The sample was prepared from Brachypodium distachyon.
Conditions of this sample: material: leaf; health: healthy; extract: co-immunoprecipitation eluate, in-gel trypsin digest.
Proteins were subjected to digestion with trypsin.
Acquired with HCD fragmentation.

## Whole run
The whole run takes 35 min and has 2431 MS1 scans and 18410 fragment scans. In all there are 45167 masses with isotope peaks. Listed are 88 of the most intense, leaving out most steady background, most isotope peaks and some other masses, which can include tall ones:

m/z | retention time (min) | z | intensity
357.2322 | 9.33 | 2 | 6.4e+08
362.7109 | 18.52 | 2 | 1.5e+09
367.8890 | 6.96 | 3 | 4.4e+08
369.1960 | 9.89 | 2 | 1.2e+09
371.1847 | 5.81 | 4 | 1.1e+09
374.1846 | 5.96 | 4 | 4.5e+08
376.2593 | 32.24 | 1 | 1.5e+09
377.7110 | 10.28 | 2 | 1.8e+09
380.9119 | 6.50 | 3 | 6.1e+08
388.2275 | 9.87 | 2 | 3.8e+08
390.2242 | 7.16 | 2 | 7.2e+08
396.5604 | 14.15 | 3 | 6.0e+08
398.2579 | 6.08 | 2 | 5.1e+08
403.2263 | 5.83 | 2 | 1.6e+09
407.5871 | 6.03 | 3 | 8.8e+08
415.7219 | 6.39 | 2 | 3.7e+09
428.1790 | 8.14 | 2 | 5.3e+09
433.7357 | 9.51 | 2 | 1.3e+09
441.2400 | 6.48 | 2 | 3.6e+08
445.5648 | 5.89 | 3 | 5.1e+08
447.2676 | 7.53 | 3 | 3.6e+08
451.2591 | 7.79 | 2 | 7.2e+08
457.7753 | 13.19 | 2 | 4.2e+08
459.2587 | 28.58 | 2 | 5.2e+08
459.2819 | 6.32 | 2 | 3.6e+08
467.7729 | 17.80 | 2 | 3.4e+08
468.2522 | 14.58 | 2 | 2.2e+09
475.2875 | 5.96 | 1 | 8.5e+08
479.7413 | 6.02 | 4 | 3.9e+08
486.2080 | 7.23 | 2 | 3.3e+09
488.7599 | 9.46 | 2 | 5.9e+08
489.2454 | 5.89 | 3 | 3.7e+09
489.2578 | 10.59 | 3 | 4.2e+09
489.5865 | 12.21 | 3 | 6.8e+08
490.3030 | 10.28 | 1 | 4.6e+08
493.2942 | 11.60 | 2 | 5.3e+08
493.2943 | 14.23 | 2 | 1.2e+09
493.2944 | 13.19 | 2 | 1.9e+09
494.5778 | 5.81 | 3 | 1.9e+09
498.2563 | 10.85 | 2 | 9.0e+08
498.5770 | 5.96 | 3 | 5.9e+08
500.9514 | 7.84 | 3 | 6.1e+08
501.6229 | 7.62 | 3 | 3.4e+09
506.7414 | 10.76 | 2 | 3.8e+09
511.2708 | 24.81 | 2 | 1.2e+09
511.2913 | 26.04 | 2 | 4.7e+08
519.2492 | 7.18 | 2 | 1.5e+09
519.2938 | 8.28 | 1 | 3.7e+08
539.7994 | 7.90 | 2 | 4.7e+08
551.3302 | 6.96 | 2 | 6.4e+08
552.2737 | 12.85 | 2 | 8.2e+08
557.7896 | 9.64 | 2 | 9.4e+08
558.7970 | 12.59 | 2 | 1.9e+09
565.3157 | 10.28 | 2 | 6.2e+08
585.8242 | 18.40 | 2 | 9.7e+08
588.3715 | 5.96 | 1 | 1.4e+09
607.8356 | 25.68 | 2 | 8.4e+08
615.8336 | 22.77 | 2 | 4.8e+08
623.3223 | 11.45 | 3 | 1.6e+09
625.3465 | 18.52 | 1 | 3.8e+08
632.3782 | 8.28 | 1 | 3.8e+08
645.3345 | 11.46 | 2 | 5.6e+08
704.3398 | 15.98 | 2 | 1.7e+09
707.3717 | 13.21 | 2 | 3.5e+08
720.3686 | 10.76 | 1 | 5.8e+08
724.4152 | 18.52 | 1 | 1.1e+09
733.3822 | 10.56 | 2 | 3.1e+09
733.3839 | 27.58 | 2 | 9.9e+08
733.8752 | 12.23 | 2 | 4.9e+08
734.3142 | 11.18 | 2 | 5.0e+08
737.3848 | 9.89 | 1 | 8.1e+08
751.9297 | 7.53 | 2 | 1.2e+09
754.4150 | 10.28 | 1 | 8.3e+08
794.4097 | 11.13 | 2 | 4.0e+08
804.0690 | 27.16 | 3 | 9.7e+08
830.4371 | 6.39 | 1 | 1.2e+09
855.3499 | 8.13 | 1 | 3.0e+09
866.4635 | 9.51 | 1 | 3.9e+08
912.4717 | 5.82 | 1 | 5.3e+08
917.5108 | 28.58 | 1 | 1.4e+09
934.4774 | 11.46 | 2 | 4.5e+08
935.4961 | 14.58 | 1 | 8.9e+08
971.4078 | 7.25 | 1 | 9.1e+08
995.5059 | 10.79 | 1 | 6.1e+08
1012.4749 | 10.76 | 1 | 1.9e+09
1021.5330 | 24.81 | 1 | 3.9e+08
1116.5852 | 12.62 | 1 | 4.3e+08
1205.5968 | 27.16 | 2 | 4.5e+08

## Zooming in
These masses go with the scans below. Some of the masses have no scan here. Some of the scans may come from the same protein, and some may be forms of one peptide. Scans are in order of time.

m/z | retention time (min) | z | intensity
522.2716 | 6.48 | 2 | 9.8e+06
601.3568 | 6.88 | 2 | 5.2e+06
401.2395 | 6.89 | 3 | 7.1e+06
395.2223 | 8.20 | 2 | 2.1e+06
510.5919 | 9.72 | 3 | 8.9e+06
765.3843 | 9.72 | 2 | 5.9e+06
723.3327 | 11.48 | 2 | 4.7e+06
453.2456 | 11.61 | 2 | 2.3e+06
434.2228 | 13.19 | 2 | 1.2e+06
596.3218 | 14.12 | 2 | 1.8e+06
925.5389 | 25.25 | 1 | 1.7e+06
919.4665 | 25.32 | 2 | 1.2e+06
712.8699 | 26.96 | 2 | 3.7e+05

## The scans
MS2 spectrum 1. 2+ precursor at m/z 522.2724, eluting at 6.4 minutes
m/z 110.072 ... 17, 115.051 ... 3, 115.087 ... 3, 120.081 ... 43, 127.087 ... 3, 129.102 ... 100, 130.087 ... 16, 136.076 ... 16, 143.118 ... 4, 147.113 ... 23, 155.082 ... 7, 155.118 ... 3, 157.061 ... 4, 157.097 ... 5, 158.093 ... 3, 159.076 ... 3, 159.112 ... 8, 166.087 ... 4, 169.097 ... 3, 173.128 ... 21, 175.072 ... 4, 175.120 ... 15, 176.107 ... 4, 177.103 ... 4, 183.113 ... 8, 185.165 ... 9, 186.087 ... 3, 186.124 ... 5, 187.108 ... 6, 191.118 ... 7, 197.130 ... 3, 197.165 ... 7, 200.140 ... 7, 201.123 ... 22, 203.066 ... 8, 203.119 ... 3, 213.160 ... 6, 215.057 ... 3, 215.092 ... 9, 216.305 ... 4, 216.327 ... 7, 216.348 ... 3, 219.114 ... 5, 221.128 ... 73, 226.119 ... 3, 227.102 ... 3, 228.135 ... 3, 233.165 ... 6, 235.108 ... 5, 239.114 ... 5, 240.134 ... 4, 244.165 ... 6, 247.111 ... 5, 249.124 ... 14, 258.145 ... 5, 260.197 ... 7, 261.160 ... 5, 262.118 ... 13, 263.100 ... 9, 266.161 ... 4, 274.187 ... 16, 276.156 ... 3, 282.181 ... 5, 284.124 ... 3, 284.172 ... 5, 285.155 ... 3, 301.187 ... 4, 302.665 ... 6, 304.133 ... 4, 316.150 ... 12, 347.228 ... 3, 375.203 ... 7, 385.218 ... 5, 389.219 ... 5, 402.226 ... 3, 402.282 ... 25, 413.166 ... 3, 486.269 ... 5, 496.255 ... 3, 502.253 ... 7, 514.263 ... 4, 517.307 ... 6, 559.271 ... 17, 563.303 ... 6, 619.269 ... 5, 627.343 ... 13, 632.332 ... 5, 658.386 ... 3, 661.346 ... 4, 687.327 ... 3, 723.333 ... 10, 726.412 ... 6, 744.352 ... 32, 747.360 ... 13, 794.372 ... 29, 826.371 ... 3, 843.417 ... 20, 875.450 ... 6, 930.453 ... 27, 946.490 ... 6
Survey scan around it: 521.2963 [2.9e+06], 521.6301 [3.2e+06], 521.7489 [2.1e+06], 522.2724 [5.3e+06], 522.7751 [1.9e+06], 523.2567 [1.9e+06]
Likeliest peptide: ISVGQGPEEK
Reliability: 99%
Labelled peaks:
129.102 y1-H2O
130.087 y1-NH3
147.113 y1
173.128 a2
183.113 b2-H2O
201.123 b2
258.145 y2-H2O
276.156 y2
282.181 b3-H2O
284.124 GPE internal
285.155 VGQ internal
413.166 GPEE internal
502.253 y4
559.271 y5
687.327 y6
744.352 y7
843.417 y8
930.453 y9

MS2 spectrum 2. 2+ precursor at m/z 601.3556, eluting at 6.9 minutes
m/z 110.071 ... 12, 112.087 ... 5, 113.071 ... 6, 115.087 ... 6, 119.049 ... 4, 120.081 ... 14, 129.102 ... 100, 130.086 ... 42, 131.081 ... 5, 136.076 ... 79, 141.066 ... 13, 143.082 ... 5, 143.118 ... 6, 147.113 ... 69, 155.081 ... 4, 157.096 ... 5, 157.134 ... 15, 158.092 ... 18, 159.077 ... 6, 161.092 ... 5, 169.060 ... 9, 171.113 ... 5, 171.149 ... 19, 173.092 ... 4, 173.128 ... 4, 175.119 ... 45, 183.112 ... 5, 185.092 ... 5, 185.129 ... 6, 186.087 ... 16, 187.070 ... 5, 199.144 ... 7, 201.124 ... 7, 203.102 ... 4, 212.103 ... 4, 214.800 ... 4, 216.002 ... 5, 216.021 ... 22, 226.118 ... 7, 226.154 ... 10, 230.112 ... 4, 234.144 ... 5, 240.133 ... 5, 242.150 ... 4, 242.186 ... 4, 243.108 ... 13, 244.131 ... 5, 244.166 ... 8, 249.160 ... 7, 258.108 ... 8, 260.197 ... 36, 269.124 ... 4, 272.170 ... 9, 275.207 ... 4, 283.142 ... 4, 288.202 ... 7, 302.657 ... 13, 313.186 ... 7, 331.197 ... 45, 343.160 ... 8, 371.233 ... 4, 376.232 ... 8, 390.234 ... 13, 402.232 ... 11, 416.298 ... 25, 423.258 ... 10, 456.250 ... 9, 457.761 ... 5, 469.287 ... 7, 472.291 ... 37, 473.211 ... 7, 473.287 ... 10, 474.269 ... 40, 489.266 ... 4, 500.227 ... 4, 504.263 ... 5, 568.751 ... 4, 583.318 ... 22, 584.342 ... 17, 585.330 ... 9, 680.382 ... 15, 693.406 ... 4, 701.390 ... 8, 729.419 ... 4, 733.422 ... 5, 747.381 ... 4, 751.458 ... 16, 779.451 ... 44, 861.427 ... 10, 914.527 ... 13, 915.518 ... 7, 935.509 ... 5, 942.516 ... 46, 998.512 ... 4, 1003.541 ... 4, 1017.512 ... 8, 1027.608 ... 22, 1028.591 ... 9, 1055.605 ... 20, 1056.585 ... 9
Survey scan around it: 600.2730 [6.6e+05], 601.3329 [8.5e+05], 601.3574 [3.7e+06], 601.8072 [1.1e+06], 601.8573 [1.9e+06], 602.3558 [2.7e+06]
Likeliest peptide: VVNRPNVYIK
Reliability: 99%
Labelled peaks:
112.087 immonium R-NH3
129.102 y1-H2O
130.086 y1-NH3
136.076 immonium Y
147.113 y1
171.149 a2
199.144 b2
242.186 y2-H2O
260.197 y2
313.186 b3
390.234 b7²⁺
423.258 y3
469.287 b4
680.382 b6
733.422 y6
751.458 a7
779.451 b7
942.516 b8
1027.608 a9
1055.605 b9

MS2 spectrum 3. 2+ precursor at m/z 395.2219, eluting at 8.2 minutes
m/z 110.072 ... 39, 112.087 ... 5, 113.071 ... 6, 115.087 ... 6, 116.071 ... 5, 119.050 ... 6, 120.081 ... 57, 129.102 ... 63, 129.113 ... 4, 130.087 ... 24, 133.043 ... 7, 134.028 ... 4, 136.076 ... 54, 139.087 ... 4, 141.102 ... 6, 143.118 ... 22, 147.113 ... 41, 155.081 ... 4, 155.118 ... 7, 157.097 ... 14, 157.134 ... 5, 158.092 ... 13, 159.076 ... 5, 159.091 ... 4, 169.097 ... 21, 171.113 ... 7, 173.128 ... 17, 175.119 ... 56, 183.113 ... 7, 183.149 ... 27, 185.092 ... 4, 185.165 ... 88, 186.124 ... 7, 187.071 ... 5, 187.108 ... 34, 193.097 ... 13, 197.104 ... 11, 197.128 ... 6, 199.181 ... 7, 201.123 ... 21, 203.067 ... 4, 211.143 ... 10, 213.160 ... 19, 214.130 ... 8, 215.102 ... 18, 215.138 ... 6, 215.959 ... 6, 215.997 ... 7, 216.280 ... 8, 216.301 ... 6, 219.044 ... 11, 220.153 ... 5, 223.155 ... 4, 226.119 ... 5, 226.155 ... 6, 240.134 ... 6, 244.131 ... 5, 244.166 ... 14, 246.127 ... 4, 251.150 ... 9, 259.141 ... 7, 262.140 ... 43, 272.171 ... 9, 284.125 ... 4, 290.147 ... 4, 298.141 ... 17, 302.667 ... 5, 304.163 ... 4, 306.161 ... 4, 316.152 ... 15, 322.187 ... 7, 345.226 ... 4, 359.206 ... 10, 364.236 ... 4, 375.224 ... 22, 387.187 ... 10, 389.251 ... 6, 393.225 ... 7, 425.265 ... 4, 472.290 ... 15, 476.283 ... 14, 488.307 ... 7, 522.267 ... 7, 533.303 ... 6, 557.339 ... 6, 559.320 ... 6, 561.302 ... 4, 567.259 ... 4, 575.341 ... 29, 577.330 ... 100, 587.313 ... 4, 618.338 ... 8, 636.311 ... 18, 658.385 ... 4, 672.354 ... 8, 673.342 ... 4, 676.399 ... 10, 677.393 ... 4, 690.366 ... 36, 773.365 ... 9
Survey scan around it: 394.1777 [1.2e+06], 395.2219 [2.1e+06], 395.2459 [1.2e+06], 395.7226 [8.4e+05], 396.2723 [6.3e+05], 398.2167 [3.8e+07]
Likeliest peptide: VDSLIDK
Reliability: 99%
Labelled peaks:
129.102 y1-H2O
130.087 y1-NH3
147.113 y1
187.108 a2
215.102 b2
244.131 y2-H2O
262.140 y2
284.125 b3-H2O
298.141 DSL-H2O internal
316.152 DSL internal
375.224 y3
488.307 y4
575.341 y5
672.354 y6-H2O
673.342 y6-NH3
690.366 y6
Probably co-isolated: SPILHNEAFR, charge 3, m/z 395.21; its peaks: y1 175.119, b2 185.092, y2 322.187, y3 393.225, y4 522.267, y5 636.311, y6 773.365

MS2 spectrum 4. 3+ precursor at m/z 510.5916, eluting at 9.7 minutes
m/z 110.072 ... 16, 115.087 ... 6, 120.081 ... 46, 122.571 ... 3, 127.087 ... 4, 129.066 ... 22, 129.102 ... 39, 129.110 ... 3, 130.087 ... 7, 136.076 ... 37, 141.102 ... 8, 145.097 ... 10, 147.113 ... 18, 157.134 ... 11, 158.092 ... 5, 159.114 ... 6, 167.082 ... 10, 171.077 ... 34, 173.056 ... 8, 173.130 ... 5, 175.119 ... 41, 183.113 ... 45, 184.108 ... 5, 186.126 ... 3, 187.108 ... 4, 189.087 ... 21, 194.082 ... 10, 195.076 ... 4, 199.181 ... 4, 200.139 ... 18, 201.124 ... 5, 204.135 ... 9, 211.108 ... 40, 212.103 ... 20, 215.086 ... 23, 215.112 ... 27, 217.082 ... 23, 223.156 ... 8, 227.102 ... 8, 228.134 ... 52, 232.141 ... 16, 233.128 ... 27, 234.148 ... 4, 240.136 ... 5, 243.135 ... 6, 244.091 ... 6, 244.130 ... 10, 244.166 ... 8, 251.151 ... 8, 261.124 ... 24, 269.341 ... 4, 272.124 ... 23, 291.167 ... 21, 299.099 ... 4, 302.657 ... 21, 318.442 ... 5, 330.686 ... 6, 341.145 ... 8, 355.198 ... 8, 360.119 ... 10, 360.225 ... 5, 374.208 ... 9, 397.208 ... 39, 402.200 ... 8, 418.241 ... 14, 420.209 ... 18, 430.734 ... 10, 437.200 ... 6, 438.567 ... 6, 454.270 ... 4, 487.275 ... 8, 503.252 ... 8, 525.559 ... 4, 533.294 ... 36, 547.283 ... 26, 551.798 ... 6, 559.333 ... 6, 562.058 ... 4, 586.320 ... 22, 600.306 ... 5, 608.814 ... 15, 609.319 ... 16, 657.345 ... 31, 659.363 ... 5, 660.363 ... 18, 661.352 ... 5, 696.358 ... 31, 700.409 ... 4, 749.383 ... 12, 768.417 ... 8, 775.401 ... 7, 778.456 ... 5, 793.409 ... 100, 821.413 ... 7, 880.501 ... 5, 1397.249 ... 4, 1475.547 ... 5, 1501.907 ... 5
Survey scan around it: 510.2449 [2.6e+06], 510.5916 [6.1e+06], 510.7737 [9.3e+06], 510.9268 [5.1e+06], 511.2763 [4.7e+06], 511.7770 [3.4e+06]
Likeliest peptide: TDPNELTAEEVRR
Reliability: 90%
Labelled peaks:
158.092 y1-NH3
175.119 y1
189.087 a2
217.082 b2
430.734 y7²⁺
438.567 y11³⁺
487.275 y8²⁺
551.798 y9²⁺
559.333 y4
600.306 y10-NH3²⁺
608.814 y10²⁺
609.319 y10²⁺+i
657.345 y11²⁺

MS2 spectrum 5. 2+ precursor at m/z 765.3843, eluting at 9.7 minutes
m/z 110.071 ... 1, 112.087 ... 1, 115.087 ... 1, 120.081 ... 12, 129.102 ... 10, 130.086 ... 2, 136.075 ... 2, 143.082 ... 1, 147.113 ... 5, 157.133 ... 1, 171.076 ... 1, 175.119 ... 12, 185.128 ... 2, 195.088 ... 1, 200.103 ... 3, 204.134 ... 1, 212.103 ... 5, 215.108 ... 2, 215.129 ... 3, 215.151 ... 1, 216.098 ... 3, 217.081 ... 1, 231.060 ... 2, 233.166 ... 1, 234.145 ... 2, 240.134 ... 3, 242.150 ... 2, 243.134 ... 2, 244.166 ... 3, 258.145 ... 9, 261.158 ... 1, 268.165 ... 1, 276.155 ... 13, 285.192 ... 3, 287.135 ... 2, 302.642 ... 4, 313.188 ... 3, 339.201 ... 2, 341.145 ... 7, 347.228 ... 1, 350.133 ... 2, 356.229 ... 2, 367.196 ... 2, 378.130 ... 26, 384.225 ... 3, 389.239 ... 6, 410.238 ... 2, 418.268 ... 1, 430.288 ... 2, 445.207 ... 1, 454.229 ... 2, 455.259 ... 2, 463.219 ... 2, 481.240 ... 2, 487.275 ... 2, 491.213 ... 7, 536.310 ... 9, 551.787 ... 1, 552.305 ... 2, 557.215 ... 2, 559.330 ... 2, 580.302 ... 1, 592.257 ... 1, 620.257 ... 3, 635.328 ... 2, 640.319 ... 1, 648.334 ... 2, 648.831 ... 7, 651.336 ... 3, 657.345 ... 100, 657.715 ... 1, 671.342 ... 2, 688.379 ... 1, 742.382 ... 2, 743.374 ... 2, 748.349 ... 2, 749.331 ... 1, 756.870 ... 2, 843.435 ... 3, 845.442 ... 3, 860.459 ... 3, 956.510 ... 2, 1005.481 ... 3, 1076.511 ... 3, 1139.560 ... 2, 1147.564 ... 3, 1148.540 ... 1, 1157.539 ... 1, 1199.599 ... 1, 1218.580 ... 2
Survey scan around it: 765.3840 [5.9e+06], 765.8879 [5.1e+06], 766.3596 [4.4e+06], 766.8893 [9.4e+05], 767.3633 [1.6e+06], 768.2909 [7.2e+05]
Same neutral mass as scan 4, in a different charge state and at about the same time. The peaks in common include scan 4's b2, y1, y4, y8²⁺ and y11²⁺.
Likeliest peptide: TDPNELTAEEVRR
Reliability: 99%
Labelled peaks:
112.087 immonium R-NH3
175.119 y1
217.081 b2
341.145 PNE internal
430.288 y3
454.229 PNEL internal
487.275 y8²⁺
557.215 b5
559.330 y4
648.334 y11-H2O²⁺
648.831 y11-NH3²⁺
657.345 y11²⁺
671.342 y5-NH3
688.379 y5
742.382 y6-NH3
756.870 p-NH3²⁺
843.435 y7-NH3
860.459 y7
956.510 y8-NH3
1199.599 y10-NH3

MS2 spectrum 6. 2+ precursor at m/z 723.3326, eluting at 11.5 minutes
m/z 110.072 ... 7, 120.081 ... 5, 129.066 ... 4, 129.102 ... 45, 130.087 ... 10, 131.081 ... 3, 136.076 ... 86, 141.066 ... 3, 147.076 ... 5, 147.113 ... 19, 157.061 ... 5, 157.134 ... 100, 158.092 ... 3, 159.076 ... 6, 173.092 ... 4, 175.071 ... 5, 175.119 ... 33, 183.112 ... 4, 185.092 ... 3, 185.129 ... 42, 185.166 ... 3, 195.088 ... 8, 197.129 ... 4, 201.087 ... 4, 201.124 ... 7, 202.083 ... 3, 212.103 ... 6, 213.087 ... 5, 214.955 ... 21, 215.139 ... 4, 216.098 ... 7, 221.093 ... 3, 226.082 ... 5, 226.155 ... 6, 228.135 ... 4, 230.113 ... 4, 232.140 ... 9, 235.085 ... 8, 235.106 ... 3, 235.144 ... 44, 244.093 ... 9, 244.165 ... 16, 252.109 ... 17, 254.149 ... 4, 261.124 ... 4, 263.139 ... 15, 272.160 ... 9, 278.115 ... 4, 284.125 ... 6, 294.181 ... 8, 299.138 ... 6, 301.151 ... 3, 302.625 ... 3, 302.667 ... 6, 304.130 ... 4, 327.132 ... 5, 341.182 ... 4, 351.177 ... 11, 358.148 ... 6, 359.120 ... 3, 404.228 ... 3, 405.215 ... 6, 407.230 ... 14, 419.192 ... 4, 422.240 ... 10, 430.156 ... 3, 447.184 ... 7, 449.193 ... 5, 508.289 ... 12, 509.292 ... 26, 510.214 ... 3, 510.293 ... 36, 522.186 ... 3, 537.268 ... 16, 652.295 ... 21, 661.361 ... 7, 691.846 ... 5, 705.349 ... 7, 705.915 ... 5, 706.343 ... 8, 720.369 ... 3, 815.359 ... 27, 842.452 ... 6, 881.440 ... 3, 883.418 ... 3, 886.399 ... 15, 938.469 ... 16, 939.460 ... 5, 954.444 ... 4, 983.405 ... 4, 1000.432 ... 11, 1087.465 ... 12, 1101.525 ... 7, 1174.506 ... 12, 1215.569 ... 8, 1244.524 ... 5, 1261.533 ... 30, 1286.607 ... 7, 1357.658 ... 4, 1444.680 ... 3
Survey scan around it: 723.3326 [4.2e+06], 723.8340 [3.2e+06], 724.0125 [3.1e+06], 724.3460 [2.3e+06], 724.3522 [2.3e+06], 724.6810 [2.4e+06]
Likeliest peptide: AISSSNAYDDQFK
Reliability: 99%
Labelled peaks:
120.081 immonium F
129.102 y1-H2O
130.087 y1-NH3
136.076 immonium Y
147.076 SS-CO internal
147.113 y1
157.061 SS-H2O internal
157.134 a2
175.071 SS internal
183.112 IS-H2O internal
185.129 b2
201.124 IS internal
202.083 SN internal
216.098 DQ-CO internal
235.106 AY internal
244.093 DQ internal
244.165 a3
254.149 b3-H2O
272.160 b3
294.181 y2
341.182 b4-H2O
359.120 DDQ internal
404.228 y3-H2O
405.215 y3-NH3
422.240 y3
522.186 YDDQ internal
537.268 y4
652.295 y5
815.359 y6
886.399 y7
983.405 y8-NH3
1000.432 y8
1087.465 y9
1174.506 y10
1261.533 y11

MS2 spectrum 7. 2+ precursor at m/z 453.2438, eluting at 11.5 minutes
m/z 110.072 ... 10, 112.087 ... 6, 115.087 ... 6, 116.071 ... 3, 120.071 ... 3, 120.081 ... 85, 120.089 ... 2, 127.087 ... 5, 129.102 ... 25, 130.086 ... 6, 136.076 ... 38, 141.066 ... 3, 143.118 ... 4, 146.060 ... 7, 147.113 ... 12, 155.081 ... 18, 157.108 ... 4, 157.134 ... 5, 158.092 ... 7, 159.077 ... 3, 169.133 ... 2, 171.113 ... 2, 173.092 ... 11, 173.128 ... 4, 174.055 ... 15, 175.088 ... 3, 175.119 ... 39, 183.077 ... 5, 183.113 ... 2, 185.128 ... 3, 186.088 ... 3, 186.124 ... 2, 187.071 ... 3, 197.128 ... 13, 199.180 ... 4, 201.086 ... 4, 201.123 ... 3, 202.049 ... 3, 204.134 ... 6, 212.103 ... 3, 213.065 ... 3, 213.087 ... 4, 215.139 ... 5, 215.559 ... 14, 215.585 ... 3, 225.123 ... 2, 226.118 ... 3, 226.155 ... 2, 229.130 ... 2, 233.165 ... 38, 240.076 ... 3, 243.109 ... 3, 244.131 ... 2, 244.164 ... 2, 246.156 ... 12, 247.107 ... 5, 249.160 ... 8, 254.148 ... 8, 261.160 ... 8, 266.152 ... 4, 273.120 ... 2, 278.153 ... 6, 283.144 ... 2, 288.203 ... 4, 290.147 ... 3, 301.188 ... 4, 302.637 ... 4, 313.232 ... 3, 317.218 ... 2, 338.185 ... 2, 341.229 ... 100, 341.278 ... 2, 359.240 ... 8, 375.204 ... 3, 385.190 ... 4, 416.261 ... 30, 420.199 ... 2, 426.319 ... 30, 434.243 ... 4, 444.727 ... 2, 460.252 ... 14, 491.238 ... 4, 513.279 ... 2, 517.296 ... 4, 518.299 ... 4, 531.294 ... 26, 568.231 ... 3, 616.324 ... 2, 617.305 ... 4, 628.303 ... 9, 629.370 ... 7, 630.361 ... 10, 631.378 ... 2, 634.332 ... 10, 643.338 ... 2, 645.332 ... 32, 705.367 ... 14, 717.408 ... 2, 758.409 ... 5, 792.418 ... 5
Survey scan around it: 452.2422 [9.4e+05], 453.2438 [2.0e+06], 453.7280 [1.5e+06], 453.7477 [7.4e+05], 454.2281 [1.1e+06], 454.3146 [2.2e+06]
Likeliest peptide: FLNAGIDR
Reliability: 85%
Could also be: something else (confidence 15%)
Labelled peaks:
112.087 immonium R-NH3
120.081 immonium F
157.108 y1-H2O
158.092 y1-NH3
175.119 y1
233.165 a2
243.109 NAG internal
261.160 b2
266.152 y5²⁺
273.120 y2-NH3
290.147 y2
375.204 b3
460.252 y4
513.279 y5-H2O
531.294 y5
628.303 y6-NH3
645.332 y6
758.409 y7

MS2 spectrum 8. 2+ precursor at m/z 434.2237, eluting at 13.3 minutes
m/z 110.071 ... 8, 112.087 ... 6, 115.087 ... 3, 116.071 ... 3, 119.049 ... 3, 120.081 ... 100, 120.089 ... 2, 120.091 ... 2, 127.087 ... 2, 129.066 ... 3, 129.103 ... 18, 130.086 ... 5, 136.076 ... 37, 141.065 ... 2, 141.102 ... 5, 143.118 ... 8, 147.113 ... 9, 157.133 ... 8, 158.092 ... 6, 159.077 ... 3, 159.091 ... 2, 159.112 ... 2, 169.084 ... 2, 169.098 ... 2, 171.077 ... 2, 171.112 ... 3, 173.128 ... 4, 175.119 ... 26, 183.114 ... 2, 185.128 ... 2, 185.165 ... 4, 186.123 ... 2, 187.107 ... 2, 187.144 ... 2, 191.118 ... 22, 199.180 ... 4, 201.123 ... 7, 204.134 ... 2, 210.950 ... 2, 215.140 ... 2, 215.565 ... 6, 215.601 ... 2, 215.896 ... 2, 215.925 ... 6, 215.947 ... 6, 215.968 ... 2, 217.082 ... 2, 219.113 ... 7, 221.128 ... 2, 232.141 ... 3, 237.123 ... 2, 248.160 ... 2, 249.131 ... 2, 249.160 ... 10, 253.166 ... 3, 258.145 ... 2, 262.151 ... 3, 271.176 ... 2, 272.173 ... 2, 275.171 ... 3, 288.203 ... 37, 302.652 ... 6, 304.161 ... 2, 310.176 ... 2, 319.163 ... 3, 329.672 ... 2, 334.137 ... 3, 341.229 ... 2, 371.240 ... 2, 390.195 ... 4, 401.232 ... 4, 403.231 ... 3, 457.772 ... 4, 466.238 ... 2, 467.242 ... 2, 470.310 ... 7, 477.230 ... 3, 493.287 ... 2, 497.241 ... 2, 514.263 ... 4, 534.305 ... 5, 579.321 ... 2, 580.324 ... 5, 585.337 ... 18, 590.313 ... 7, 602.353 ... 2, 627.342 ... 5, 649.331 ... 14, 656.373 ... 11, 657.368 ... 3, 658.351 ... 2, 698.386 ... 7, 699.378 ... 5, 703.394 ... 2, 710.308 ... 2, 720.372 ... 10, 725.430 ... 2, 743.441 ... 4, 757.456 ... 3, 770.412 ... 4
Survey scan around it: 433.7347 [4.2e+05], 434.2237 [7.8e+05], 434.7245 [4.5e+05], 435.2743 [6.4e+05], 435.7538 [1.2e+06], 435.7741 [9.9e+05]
Likeliest peptide: FADVM[Oxidation]LR
Reliability: 95%
Labelled peaks:
112.087 immonium R-NH3
120.081 immonium F
158.092 y1-NH3
175.119 y1
191.118 a2
219.113 b2
271.176 y2-NH3
288.203 y2
334.137 b3
371.240 y3-CH4SO
470.310 y4-CH4SO
534.305 y4
585.337 y5-CH4SO
649.331 y5
656.373 y6-CH4SO
720.372 y6

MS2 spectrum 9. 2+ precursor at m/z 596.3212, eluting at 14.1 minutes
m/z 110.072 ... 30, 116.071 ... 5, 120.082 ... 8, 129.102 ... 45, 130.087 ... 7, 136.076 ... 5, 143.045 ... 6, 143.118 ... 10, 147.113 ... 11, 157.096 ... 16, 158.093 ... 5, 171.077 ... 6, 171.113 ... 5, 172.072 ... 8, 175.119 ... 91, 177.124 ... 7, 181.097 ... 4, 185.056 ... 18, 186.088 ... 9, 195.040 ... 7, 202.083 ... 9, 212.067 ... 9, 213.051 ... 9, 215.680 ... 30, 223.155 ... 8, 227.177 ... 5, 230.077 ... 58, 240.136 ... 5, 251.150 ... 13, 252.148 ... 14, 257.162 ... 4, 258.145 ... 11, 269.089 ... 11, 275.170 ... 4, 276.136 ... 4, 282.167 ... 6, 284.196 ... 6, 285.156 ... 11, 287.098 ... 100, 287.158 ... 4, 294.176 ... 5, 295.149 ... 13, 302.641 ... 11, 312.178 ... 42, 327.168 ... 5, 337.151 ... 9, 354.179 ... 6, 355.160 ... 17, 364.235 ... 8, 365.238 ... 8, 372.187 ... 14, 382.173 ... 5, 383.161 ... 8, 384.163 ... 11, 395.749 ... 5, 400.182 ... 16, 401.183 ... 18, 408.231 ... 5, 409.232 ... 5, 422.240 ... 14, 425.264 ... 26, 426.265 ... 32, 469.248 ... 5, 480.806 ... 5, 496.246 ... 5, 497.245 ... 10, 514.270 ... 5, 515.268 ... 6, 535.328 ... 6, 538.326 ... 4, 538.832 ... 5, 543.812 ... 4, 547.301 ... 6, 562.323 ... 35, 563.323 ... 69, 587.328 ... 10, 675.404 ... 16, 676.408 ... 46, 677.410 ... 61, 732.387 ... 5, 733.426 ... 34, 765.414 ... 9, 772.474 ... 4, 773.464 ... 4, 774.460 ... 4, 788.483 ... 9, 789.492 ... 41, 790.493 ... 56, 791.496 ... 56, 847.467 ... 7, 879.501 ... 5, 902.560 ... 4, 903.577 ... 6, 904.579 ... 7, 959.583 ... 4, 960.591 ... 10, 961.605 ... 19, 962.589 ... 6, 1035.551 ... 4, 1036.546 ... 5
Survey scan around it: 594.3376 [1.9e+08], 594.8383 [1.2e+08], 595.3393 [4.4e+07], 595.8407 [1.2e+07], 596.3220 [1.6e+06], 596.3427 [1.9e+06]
Likeliest peptide: GVTSNPTIFQK
Reliability: 90%
Labelled peaks:
120.082 immonium F
129.102 a2
130.087 y1-NH3
147.113 y1
157.096 b2
240.136 b3-H2O
257.162 y2-H2O
258.145 b3
275.170 y2
327.168 b4-H2O
422.240 y3
535.328 y4
733.426 y6
847.467 y7
1035.551 y9
1036.546 y9+i

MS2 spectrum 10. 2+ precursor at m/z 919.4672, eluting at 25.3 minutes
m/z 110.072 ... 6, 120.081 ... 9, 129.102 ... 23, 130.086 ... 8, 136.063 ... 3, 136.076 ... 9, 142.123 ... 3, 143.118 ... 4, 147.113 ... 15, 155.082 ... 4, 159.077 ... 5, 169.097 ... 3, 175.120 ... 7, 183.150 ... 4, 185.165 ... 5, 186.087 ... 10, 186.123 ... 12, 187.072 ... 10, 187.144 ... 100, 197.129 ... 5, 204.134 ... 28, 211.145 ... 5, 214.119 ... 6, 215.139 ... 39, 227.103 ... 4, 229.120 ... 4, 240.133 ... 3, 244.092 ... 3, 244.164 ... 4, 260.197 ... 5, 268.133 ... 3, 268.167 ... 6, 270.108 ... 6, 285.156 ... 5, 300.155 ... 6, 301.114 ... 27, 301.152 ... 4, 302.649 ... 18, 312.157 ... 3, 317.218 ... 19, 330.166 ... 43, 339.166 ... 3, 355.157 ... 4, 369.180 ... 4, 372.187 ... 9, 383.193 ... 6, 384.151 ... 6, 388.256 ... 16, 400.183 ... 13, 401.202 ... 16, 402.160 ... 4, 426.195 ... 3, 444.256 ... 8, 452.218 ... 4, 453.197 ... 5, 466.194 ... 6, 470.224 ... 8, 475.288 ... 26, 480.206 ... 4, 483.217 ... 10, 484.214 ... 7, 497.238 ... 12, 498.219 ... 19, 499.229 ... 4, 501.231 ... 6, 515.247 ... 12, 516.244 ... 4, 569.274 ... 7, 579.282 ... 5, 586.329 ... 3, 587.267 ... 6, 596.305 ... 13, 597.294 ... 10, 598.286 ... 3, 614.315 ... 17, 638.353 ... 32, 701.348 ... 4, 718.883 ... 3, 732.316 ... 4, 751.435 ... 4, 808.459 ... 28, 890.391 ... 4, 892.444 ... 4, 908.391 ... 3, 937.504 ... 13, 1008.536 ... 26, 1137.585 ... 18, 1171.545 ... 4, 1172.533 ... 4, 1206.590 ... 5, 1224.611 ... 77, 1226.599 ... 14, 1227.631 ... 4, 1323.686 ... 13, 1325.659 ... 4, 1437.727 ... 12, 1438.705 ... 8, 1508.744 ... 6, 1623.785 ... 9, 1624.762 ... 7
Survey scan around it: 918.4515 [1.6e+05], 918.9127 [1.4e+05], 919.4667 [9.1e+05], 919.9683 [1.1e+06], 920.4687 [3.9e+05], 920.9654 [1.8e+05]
Likeliest peptide: TIDANVSEAEGIYSALGK
Reliability: 99%
Labelled peaks:
129.102 y1-H2O
130.086 y1-NH3
136.076 immonium Y
147.113 y1
159.077 SA internal
186.087 AN internal
186.123 y2-H2O
187.072 DA internal
187.144 a2
197.129 b2-H2O
204.134 y2
214.119 NV internal
215.139 b2
229.120 ID internal
285.156 ANV internal
300.155 IDA internal
301.114 DAN internal
301.152 NVS internal
312.157 b3-H2O
317.218 y3
330.166 b3
372.187 ANVS internal
383.193 b4-H2O
388.256 y4
400.183 DANV internal
401.202 b4
475.288 y5
497.238 b5-H2O
498.219 b5-NH3
515.247 b5
596.305 b6-H2O
597.294 b6-NH3
614.315 b6
638.353 y6
701.348 b7
751.435 y7
808.459 y8
937.504 y9
1008.536 y10
1137.585 y11
1206.590 y12-H2O
1224.611 y12
1323.686 y13
1437.727 y14
1623.785 y16

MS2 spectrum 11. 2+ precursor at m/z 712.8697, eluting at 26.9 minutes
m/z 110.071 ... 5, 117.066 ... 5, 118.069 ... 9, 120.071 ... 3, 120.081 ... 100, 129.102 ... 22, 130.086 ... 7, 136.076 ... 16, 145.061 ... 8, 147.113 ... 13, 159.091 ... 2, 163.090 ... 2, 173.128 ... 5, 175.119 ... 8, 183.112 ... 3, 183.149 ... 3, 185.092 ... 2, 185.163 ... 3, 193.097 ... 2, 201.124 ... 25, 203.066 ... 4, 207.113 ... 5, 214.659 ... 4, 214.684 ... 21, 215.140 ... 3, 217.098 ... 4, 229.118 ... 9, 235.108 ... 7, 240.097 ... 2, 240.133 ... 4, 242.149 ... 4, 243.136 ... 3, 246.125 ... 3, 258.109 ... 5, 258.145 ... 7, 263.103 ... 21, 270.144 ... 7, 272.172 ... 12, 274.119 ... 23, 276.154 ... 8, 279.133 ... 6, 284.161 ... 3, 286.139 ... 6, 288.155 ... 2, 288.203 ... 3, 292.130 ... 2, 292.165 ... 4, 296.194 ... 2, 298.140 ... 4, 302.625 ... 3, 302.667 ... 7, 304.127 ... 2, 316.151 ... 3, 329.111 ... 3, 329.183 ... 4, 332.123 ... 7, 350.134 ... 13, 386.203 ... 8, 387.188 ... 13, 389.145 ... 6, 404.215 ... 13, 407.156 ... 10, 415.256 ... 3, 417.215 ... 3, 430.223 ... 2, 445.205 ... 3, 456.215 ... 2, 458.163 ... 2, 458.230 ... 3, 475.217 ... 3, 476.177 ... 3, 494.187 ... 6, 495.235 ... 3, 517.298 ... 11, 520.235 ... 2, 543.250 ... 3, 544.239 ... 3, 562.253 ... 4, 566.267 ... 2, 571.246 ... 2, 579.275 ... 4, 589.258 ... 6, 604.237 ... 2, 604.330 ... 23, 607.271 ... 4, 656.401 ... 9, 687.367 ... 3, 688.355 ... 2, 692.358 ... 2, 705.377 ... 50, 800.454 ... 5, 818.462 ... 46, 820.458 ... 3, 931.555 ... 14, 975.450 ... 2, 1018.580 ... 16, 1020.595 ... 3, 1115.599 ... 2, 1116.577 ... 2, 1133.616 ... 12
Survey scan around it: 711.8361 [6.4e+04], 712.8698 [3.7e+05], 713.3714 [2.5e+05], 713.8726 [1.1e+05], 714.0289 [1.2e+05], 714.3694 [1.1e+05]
Likeliest peptide: GSFDSLLTSLQEK
Reliability: 99%
Labelled peaks:
117.066 a2
120.081 immonium F
129.102 y1-H2O
130.086 y1-NH3
145.061 b2
147.113 y1
173.128 SL-CO internal
183.112 SL-H2O internal
201.124 SL internal
203.066 DS internal
207.113 SF-CO internal
215.140 LT internal
217.098 SF-H2O internal
235.108 SF internal
240.097 QE-H2O internal
242.149 LQ internal
258.109 QE internal
258.145 y2-H2O
263.103 FD internal
274.119 b3-H2O
276.154 y2
292.130 b3
298.140 DSL-H2O internal
316.151 DSL internal
329.183 SLQ internal
332.123 SFD-H2O internal
350.134 SFD internal
386.203 y3-H2O
387.188 y3-NH3
389.145 b4-H2O
404.215 y3
407.156 b4
415.256 SLLT internal
476.177 b5-H2O
494.187 b5
517.298 y4
579.275 a6
589.258 b6-H2O
604.330 y5
607.271 b6
687.367 y6-H2O
688.355 y6-NH3
705.377 y6
800.454 y7-H2O
818.462 y7
931.555 y8
1018.580 y9
1115.599 y10-H2O
1116.577 y10-NH3
1133.616 y10

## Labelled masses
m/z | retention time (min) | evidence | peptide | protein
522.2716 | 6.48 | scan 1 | ISVGQGPEEK | Formate--tetrahydrofolate ligase (I1IQK7)
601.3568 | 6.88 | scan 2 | VVNRPNVYIK | Uncharacterized protein (I1HUS3)
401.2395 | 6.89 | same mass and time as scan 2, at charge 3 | VVNRPNVYIK | Uncharacterized protein (I1HUS3)
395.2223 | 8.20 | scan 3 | VDSLIDK | Uncharacterized protein (I1HUS3)
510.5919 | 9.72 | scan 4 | TDPNELTAEEVRR | Formate--tetrahydrofolate ligase (I1IQK7)
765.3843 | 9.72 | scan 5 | TDPNELTAEEVRR | Formate--tetrahydrofolate ligase (I1IQK7)
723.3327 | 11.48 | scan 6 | AISSSNAYDDQFK | Uncharacterized protein (I1HUS3)
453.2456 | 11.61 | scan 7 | FLNAGIDR | Uncharacterized protein (I1IPG4)
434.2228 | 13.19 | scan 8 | FADVM[Oxidation]LR | Formate--tetrahydrofolate ligase (I1IQK7)
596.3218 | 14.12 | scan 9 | GVTSNPTIFQK | Uncharacterized protein (I1HUS3)
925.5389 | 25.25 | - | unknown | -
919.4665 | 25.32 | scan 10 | TIDANVSEAEGIYSALGK | Uncharacterized protein (I1HUS3)
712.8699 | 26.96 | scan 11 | GSFDSLLTSLQEK | Uncharacterized protein (I1HUS3)

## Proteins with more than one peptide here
- Scans 1, 4, 5 and 8: 3 peptides of Formate--tetrahydrofolate ligase (LOC100821958, I1IQK7). These scans cover residues 276-282, 292-304 and 331-340 of its 722 residues.
- Scans 2, 3, 6, 9, 10 and 11: 6 peptides of Uncharacterized protein (LOC100830710, I1HUS3). These scans cover residues 101-124, 191-200, 265-271, 369-386 and 408-420 of its 429 residues.